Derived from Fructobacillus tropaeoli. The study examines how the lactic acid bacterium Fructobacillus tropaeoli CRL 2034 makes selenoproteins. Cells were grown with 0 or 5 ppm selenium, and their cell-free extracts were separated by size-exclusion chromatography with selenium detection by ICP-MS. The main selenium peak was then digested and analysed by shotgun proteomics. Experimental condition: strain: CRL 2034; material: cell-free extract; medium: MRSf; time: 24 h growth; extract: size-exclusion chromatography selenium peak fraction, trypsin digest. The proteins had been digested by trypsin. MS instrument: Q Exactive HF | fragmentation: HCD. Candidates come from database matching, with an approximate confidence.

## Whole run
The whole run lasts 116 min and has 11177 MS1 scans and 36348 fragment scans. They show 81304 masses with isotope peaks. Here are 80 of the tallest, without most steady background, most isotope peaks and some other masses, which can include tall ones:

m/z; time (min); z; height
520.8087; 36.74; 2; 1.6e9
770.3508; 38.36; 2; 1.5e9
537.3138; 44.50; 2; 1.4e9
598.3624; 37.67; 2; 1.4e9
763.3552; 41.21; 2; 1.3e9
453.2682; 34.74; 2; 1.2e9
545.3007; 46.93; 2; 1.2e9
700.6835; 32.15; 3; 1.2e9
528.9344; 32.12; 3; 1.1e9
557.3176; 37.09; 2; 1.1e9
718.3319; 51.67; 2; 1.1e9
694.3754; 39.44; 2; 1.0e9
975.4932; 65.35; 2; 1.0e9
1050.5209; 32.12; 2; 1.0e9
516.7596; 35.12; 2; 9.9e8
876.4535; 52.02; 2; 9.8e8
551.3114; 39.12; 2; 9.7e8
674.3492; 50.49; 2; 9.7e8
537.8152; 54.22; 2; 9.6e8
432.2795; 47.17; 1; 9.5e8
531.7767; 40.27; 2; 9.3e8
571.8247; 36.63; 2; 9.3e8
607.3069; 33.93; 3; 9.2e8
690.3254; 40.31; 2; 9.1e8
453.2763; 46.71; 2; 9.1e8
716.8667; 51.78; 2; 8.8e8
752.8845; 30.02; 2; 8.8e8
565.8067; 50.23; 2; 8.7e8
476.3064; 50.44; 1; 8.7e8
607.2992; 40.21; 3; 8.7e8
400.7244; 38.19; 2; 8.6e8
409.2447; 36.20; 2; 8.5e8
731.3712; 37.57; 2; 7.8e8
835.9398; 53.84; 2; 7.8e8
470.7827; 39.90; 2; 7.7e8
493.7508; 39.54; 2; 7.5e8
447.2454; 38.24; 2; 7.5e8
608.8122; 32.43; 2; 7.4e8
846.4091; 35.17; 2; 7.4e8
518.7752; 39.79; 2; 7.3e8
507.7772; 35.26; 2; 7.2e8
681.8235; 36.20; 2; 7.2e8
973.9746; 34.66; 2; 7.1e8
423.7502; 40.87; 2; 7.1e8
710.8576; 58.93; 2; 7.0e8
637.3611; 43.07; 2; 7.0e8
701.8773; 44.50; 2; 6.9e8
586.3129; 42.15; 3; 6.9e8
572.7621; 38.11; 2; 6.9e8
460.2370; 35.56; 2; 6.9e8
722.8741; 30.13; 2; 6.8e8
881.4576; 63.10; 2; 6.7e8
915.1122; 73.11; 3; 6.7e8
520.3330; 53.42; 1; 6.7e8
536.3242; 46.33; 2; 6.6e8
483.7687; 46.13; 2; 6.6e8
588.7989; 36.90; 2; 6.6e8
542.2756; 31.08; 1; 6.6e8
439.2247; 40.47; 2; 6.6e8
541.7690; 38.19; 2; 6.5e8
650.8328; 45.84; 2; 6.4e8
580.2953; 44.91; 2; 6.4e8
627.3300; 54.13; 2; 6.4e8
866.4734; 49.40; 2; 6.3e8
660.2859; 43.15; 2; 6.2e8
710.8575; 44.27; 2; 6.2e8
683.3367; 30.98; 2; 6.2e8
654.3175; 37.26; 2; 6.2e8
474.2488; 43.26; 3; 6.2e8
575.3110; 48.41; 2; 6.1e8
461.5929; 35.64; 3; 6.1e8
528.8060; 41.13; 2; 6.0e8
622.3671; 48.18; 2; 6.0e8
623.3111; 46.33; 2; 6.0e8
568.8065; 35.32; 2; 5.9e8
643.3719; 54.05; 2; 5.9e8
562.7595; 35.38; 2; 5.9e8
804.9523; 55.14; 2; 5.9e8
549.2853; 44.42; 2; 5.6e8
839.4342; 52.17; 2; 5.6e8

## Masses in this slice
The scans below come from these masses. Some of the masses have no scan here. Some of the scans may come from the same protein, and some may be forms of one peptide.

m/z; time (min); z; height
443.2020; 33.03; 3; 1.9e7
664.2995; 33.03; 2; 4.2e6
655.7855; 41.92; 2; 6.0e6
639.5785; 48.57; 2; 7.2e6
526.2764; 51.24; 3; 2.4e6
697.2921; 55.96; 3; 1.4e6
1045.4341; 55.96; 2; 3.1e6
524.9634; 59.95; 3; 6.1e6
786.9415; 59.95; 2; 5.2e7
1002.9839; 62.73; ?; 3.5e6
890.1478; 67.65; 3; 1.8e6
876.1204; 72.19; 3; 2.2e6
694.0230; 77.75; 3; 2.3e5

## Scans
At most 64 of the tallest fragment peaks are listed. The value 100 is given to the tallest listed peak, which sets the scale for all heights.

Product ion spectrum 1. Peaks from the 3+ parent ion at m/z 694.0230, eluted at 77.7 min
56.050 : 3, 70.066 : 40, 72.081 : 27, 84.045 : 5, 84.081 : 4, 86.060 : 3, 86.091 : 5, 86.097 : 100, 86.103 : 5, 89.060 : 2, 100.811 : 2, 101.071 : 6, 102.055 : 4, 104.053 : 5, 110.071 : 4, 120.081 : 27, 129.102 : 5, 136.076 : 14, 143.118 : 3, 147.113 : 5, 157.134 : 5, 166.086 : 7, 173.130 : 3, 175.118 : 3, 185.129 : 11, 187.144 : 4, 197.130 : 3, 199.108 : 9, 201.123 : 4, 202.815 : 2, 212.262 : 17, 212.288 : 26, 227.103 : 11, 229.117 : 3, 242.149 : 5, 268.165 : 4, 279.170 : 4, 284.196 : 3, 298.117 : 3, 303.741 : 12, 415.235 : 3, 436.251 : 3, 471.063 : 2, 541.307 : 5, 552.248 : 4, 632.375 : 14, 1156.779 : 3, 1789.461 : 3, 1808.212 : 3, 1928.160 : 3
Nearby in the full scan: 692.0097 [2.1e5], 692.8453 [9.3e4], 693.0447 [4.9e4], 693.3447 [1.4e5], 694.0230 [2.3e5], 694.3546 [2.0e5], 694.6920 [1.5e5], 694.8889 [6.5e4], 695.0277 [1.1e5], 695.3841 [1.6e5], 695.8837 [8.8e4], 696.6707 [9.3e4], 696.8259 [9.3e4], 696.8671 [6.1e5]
Candidate: [Gln->pyro-Glu]-QWFLDHALDLPEPVAFAK
Conf.: low, 55%
Peak labels:
mz,ion
147.113,y1
436.251,y4
268.165,y5^2
632.375,y6
298.117,b2
129.102,y1-H2O
201.123,y2-NH3
84.045,a1
157.134,int AL-CO
185.129,int AL
197.130,int PV
199.108,int PE-CO
227.103,int PE
229.117,int LD
415.235,int PVAF
70.066,immonium P
72.081,immonium V
84.081,immonium K-NH3
86.097,immonium L/I
101.071,immonium Q
102.055,immonium E
110.071,immonium H
120.081,immonium F

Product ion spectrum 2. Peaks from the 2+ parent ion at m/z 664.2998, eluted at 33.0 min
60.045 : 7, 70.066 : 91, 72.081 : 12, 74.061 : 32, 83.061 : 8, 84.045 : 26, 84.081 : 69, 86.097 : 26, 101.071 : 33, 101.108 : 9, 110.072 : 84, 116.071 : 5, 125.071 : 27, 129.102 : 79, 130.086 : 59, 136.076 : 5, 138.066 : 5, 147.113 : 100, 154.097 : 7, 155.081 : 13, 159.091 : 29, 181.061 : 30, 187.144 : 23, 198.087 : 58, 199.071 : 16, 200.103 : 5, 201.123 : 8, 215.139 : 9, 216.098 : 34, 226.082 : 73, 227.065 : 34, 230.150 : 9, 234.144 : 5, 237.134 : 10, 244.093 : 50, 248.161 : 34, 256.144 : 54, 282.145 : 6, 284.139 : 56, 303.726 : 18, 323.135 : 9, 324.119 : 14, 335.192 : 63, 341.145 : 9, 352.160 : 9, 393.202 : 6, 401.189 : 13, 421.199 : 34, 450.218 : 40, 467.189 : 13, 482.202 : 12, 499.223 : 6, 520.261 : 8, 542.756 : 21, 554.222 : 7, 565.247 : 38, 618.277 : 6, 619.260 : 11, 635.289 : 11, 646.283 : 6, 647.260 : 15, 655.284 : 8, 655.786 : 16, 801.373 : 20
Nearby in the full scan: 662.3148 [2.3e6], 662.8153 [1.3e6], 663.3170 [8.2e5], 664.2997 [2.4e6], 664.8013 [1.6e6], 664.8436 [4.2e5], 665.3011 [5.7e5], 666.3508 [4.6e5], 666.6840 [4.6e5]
Candidate: QDPWHVDDSTK
Conf.: very high, 99%
Peak labels:
mz,ion
147.113,y1
248.161,y2
335.192,y3
450.218,y4
565.247,y5
801.373,y7
401.189,y7^2
542.756,y9^2
244.093,b2
341.145,b3
129.102,y1-H2O
130.086,y1-NH3
230.150,y2-H2O
226.082,b2-H2O
227.065,b2-NH3
323.135,b3-H2O
324.119,b3-NH3
647.260,b5-NH3
101.071,a1
216.098,a2
655.786,precursor-NH3^2
237.134,int HV
256.144,int PW-CO
284.139,int PW
352.160,int HVD
421.199,int PWH
467.189,int HVDD
635.289,int PWHVD
60.045,immonium S
70.066,immonium P
72.081,immonium V
74.061,immonium T
84.045,immonium Q-NH3
84.081,immonium K-NH3
101.108,immonium K
110.072,immonium H
159.091,immonium W

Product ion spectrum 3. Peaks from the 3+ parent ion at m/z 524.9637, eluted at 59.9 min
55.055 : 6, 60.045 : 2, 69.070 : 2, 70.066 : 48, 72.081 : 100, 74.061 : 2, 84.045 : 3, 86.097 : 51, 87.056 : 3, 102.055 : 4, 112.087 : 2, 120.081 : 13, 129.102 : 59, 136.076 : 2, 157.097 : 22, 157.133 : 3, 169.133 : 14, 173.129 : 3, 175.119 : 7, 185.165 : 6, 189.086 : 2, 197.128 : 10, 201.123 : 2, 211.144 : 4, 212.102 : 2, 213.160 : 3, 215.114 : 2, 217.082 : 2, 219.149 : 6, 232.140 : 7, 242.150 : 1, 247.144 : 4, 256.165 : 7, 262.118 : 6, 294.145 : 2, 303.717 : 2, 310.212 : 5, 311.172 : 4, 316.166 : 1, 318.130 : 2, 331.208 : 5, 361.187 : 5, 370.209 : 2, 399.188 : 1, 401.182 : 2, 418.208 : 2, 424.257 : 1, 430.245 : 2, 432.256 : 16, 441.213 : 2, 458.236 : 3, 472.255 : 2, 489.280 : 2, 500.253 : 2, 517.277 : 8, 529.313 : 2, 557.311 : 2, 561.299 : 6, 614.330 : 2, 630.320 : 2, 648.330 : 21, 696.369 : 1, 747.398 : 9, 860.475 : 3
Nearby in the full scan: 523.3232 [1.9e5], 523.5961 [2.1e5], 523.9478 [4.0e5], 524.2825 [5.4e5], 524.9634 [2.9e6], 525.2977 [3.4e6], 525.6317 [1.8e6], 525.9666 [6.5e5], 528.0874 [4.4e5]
Candidate: GVVFNPVIVSETVGR
Conf.: very high, 99%
Peak labels:
mz,ion
175.119,y1
232.140,y2
331.208,y3
432.256,y4
561.299,y5
648.330,y6
747.398,y7
860.475,y8
157.097,b2
256.165,b3
517.277,b5
614.330,b6
215.114,y2-NH3
630.320,y6-H2O
500.253,b5-NH3
696.369,b7-NH3
129.102,a2
489.280,a5
169.133,int PV-CO
173.129,int TV-CO
185.165,int VI-CO
189.086,int SE-CO
197.128,int PV
201.123,int TV
212.102,int NP
213.160,int VI
217.082,int SE
219.149,int VF-CO
247.144,int VF
262.118,int FN
310.212,int PVI
311.172,int NPV
318.130,int SET
361.187,int VFN
424.257,int NPVI
458.236,int VFNP
60.045,immonium S
70.066,immonium P
72.081,immonium V
74.061,immonium T
84.045,immonium E-H2O
86.097,immonium L/I
87.056,immonium N
102.055,immonium E
112.087,immonium R-NH3
120.081,immonium F

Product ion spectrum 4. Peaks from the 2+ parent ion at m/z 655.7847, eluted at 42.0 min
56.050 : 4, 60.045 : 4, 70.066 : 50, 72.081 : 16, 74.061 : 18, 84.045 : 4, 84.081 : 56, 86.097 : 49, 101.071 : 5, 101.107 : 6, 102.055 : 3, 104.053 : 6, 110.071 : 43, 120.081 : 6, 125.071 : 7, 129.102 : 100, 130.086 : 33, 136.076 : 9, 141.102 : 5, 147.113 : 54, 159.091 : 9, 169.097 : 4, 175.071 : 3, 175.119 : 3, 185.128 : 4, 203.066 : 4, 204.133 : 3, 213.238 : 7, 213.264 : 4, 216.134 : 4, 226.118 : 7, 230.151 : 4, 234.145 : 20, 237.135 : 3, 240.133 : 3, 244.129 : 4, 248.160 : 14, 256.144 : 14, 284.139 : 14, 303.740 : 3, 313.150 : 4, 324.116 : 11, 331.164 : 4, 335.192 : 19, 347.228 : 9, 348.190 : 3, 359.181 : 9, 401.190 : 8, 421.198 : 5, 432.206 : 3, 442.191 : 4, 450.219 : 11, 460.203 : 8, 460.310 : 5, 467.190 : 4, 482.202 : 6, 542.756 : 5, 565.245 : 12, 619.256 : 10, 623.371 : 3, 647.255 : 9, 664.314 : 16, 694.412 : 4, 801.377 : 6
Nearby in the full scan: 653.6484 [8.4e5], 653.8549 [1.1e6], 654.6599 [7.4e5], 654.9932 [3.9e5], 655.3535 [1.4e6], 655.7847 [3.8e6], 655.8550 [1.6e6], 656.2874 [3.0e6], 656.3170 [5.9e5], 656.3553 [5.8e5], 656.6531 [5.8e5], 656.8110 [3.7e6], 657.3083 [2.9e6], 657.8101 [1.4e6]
Against scan 2, this peptide measures about 17.03 Da lighter. Recurring here: that scan's y1, y2, y3, y4, y5, y7, y7^2 and y9^2. Moved by the same mass: scan 2's b3 to 324.116.
Candidate: [Gln->pyro-Glu]-QDPWHVDDSTK
Conf.: very high, 99%
Peak labels:
mz,ion
147.113,y1
248.160,y2
335.192,y3
450.219,y4
565.245,y5
664.314,y6
801.377,y7
401.190,y7^2
542.756,y9^2
324.116,b3
647.255,b5
129.102,y1-H2O
130.086,y1-NH3
230.151,y2-H2O
432.206,y4-H2O
84.045,a1
175.071,int DS-CO
203.066,int DS
237.135,int HV
256.144,int PW-CO
284.139,int PW
421.198,int PWH
467.190,int HVDD
60.045,immonium S
70.066,immonium P
72.081,immonium V
74.061,immonium T
84.081,immonium K-NH3
101.071,immonium Q
101.107,immonium K
110.071,immonium H
159.091,immonium W

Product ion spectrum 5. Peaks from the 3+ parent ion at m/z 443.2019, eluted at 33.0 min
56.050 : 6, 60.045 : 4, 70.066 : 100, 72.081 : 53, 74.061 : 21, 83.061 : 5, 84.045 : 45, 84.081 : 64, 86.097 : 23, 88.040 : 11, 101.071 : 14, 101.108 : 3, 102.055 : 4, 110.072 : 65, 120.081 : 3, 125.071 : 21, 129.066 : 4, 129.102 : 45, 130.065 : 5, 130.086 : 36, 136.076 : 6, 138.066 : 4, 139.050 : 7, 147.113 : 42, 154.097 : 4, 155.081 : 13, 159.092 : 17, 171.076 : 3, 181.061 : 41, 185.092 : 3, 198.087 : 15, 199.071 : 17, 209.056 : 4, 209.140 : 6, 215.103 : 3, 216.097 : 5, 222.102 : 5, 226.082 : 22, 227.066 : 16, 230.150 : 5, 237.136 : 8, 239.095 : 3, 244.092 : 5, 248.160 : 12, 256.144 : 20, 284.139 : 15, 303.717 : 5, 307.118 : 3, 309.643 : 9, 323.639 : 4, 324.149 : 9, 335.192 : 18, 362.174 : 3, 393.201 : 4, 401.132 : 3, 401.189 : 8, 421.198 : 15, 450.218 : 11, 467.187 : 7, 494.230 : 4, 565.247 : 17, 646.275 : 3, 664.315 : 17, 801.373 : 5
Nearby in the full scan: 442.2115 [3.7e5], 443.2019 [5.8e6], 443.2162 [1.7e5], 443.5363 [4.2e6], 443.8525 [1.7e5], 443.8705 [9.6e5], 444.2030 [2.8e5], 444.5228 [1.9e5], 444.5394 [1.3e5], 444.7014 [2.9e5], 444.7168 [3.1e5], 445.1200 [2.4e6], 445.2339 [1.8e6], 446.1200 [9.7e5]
The same neutral mass as scan 2, at another charge and at about the same time. Recurring here: scan 2's b2, y1, y2, y3, y4, y5, y7 and y7^2.
Candidate: QDPWHVDDSTK
Conf.: very high, 99%
Peak labels:
mz,ion
147.113,y1
74.061,y1^2
248.160,y2
335.192,y3
450.218,y4
565.247,y5
664.315,y6
801.373,y7
401.189,y7^2
494.230,y8^2
362.174,y9^3
244.092,b2
129.102,y1-H2O
130.086,y1-NH3
230.150,y2-H2O
159.092,y3-H2O^2
324.149,y6-NH3^2
226.082,b2-H2O
227.066,b2-NH3
646.275,b5-H2O
323.639,b5-H2O^2
101.071,a1
216.097,a2
209.140,int HV-CO
215.103,int VD
237.136,int HV
256.144,int PW-CO
284.139,int PW
421.198,int PWH
467.187,int HVDD
60.045,immonium S
70.066,immonium P
72.081,immonium V
84.045,immonium Q-NH3
84.081,immonium K-NH3
88.040,immonium D
101.108,immonium K
110.072,immonium H

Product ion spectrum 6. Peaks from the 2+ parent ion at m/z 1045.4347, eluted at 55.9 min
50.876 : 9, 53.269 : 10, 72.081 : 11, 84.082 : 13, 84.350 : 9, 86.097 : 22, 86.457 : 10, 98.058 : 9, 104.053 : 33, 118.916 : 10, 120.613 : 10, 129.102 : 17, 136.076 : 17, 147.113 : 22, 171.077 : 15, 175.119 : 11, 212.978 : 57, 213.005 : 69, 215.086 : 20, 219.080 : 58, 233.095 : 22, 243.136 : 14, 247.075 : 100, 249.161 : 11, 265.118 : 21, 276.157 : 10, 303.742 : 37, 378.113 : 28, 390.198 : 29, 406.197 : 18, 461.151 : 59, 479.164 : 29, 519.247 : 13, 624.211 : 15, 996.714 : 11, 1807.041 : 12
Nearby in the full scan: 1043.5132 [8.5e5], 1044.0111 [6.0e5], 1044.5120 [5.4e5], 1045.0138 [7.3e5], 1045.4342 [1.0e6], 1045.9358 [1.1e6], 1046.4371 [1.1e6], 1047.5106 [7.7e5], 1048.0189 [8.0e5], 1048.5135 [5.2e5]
Candidate: DMMTYLEVSQDEEENEK
Conf.: high, 90%
Peak labels:
mz,ion
147.113,y1
276.157,y2
390.198,y3
519.247,y4
247.075,b2
378.113,b3
479.164,b4
129.102,y1-H2O
461.151,b4-H2O
624.211,b5-H2O
219.080,a2
215.086,int MT-H2O
233.095,int MT
243.136,int LE
265.118,int TY
406.197,int YLE
72.081,immonium V
84.082,immonium K-NH3
86.097,immonium L/I
104.053,immonium M
136.076,immonium Y

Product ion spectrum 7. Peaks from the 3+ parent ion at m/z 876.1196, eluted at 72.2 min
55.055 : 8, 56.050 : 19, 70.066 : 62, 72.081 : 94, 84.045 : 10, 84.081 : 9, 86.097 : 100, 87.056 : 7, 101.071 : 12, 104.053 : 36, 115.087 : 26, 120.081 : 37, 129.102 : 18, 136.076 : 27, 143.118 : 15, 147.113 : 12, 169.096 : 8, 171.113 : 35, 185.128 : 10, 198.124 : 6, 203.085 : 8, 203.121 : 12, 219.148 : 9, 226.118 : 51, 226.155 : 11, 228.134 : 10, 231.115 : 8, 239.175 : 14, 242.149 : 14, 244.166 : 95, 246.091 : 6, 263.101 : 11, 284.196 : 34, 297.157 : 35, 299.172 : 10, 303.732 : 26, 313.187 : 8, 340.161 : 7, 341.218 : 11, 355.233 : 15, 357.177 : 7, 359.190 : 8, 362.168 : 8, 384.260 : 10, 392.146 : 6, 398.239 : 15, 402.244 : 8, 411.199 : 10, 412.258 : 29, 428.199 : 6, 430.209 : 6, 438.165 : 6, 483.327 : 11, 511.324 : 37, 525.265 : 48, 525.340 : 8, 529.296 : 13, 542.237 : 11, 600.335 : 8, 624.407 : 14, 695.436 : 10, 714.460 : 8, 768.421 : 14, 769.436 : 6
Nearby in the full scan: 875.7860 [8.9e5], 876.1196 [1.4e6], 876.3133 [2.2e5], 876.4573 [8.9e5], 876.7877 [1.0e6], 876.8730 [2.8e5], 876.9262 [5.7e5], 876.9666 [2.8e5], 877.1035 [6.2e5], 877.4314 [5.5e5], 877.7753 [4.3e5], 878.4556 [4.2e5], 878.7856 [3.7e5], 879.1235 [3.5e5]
Candidate: VALAGVLAMDPQAMVFDEPAAGLDPK
Conf.: high, 90%
Peak labels:
mz,ion
147.113,y1
244.166,y2
359.190,y3
529.296,y5
600.335,y6
768.421,y8
171.113,b2
284.196,b3
355.233,b4
412.258,b5
511.324,b6
624.407,b7
129.102,y1-H2O
226.155,y2-H2O
143.118,a2
384.260,a5
483.327,a6
169.096,int PA
185.128,int AL
198.124,int PQ-CO
203.085,int AM
203.121,int MV-CO
226.118,int PQ
228.134,int AGV
231.115,int MV
242.149,int LAG
263.101,int FD
297.157,int PQA
313.187,int ALAG
341.218,int LAGV
357.177,int AGLD
362.168,int VFD
392.146,int FDE
428.199,int PQAM
430.209,int QAMV
525.265,int PAAGLD
70.066,immonium P
72.081,immonium V
84.045,immonium E-H2O
84.081,immonium K-NH3
86.097,immonium L/I
101.071,immonium Q
104.053,immonium M
120.081,immonium F

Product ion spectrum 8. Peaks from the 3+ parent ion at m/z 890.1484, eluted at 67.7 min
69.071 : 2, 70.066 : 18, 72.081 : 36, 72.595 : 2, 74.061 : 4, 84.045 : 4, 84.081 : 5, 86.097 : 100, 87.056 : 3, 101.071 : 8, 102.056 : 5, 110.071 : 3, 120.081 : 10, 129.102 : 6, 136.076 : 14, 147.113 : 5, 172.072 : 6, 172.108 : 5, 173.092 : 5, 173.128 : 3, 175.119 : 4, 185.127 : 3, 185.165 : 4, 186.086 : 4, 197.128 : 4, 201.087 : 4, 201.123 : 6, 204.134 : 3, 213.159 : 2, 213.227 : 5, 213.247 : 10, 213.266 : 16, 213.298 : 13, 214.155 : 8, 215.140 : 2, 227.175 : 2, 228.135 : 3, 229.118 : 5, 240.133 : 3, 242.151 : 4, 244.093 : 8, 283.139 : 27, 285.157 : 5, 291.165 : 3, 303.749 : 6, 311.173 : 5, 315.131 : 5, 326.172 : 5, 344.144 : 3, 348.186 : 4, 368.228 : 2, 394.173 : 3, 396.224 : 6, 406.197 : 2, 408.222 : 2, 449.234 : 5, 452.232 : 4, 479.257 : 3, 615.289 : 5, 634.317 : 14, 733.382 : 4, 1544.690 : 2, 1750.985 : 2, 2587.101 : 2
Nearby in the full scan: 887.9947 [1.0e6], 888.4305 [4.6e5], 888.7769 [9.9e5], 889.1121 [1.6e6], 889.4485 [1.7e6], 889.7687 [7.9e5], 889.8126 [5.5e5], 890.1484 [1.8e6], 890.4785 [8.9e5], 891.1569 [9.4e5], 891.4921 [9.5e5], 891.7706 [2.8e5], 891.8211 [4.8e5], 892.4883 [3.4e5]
Candidate: QILDDINLTVEPGQITAIVGQTGSGK as its M+1 isotope
Conf.: moderate, 75%
Peak labels:
mz,ion
147.113,y1
74.061,y1^2
204.134,y2
291.165,y3
348.186,y4
449.234,y5
634.317,y7
733.382,y8
242.151,b2
129.102,y1-H2O
101.071,a1
214.155,a2
173.092,int TA
173.128,int TV-CO
185.127,int AI
185.165,int IV-CO
186.086,int GQ
197.128,int LT-H2O
201.123,int TV
213.159,int IV
215.140,int LT
227.175,int IL
228.135,int IN
229.118,int LD
283.139,int PGQ
285.157,int VGQ
326.172,int VEP
344.144,int LDD
396.224,int PGQI
70.066,immonium P
72.081,immonium V
84.045,immonium E-H2O
84.081,immonium K-NH3
86.097,immonium L/I
87.056,immonium N
102.056,immonium E

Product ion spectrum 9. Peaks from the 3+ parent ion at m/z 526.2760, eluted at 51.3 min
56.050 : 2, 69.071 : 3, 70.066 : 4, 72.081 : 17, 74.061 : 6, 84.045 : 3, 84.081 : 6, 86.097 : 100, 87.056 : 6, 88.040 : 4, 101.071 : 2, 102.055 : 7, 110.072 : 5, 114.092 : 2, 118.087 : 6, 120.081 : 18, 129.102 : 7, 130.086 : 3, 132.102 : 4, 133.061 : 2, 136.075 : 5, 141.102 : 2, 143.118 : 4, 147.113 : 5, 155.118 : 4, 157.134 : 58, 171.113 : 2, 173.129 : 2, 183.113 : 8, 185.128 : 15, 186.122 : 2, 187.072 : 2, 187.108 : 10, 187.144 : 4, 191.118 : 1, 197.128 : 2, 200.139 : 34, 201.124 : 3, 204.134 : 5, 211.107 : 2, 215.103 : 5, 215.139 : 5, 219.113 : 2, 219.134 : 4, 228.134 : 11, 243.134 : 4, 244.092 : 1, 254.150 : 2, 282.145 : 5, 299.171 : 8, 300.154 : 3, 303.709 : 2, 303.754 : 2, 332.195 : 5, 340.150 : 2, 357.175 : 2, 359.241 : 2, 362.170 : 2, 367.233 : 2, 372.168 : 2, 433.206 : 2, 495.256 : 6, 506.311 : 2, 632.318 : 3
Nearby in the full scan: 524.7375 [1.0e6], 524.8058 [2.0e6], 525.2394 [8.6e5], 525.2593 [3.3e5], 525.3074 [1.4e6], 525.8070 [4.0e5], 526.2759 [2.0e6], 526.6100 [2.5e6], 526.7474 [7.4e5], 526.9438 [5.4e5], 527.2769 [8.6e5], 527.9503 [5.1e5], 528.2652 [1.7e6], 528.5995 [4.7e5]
Candidate: AINIEGLSFHYGAGK
Conf.: very high, 99%
Peak labels:
mz,ion
147.113,y1
74.061,y1^2
204.134,y2
332.195,y4
495.256,y5
632.318,y6
185.128,b2
299.171,b3
129.102,y1-H2O
130.086,y1-NH3
186.122,y2-H2O
187.108,y2-NH3
282.145,b3-NH3
157.134,a2
143.118,int GL-CO
171.113,int GL
173.129,int LS-CO
183.113,int LS-H2O
187.072,int EG
200.139,int IN-CO
201.124,int LS
215.139,int IE-CO
228.134,int IN
243.134,int IE
300.154,int IEG
357.175,int NIE
372.168,int SFH
84.045,immonium E-H2O
84.081,immonium K-NH3
86.097,immonium L/I
87.056,immonium N
102.055,immonium E
110.072,immonium H
120.081,immonium F
136.075,immonium Y

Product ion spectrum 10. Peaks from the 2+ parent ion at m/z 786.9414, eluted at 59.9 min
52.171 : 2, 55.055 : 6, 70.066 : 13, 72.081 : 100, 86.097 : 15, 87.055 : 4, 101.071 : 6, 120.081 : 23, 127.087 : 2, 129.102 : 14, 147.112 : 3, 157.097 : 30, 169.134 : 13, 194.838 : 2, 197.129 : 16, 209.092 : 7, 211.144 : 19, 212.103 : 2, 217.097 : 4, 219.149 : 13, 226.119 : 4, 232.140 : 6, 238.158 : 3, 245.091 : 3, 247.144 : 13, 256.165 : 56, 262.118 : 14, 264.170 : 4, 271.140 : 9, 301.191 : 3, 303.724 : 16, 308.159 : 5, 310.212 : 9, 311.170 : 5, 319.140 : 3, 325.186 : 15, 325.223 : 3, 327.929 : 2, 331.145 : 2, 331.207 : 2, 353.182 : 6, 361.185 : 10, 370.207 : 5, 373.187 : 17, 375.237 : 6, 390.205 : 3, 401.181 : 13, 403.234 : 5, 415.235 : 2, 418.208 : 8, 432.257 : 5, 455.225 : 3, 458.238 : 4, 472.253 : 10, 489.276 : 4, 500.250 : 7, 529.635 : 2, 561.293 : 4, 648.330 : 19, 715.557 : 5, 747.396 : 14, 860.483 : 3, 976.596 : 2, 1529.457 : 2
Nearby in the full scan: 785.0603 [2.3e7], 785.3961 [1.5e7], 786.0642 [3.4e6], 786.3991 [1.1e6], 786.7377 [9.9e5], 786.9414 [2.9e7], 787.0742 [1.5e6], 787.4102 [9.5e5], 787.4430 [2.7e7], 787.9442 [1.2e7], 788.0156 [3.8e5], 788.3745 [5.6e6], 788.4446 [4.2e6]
Same neutral mass as scan 3, in a different charge state and at about the same time. The peaks in common include that scan's b3, y2, y3, y4, y5, y6, y7 and y8.
Candidate: GVVFNPVIVSETVGR
Conf.: very high, 99%
Peak labels:
mz,ion
232.140,y2
331.207,y3
432.257,y4
561.293,y5
648.330,y6
747.396,y7
860.483,y8
157.097,b2
256.165,b3
403.234,b4
500.250,b5-NH3
129.102,a2
375.237,a4
169.134,int PV-CO
197.129,int PV
212.103,int NP
219.149,int VF-CO
247.144,int VF
262.118,int FN
310.212,int PVI
311.170,int NPV
361.185,int VFN
458.238,int VFNP
70.066,immonium P
72.081,immonium V
86.097,immonium L/I
87.055,immonium N
120.081,immonium F

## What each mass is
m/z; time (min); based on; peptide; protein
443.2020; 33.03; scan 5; QDPWHVDDSTK; def
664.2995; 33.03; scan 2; QDPWHVDDSTK; def
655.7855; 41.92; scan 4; [Gln->pyro-Glu]-QDPWHVDDSTK; def
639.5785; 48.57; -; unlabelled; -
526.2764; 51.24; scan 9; AINIEGLSFHYGAGK; Energy-coupling factor transporter ATP-binding protein EcfA2 (A0A3F3HFF8)
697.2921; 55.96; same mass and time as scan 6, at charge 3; DMMTYLEVSQDEEENEK; def
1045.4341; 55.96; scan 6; DMMTYLEVSQDEEENEK; def
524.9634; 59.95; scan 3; GVVFNPVIVSETVGR; def
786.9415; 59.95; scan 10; GVVFNPVIVSETVGR; def
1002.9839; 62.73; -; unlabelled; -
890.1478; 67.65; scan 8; QILDDINLTVEPGQITAIVGQTGSGK as its M+1 isotope (uncertain); Energy-coupling factor transporter ATP-binding protein EcfA2 (A0A3F3HFF8), if the peptide is right
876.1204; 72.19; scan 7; VALAGVLAMDPQAMVFDEPAAGLDPK; Energy-coupling factor transporter ATP-binding protein EcfA2 (A0A3F3HFF8)
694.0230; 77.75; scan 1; [Gln->pyro-Glu]-QWFLDHALDLPEPVAFAK (uncertain); Energy-coupling factor transporter ATP-binding protein EcfA2 (A0A3F3HFF8), if the peptide is right

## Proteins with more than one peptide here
- Scans 2, 3, 4, 5, 6 and 10: 3 peptides of Peptide deformylase (def, A0A3F3GWE4). These scans cover residues 39-55, 97-111 and 180-190 of its 192 residues.
- Scans 7 and 9: 2 peptides of Energy-coupling factor transporter ATP-binding protein EcfA2 (FTRO_0050520, A0A3F3HFF8). These scans cover residues 2-16 and 153-178 of its 299 residues. Scans 1 and 8 may belong here too.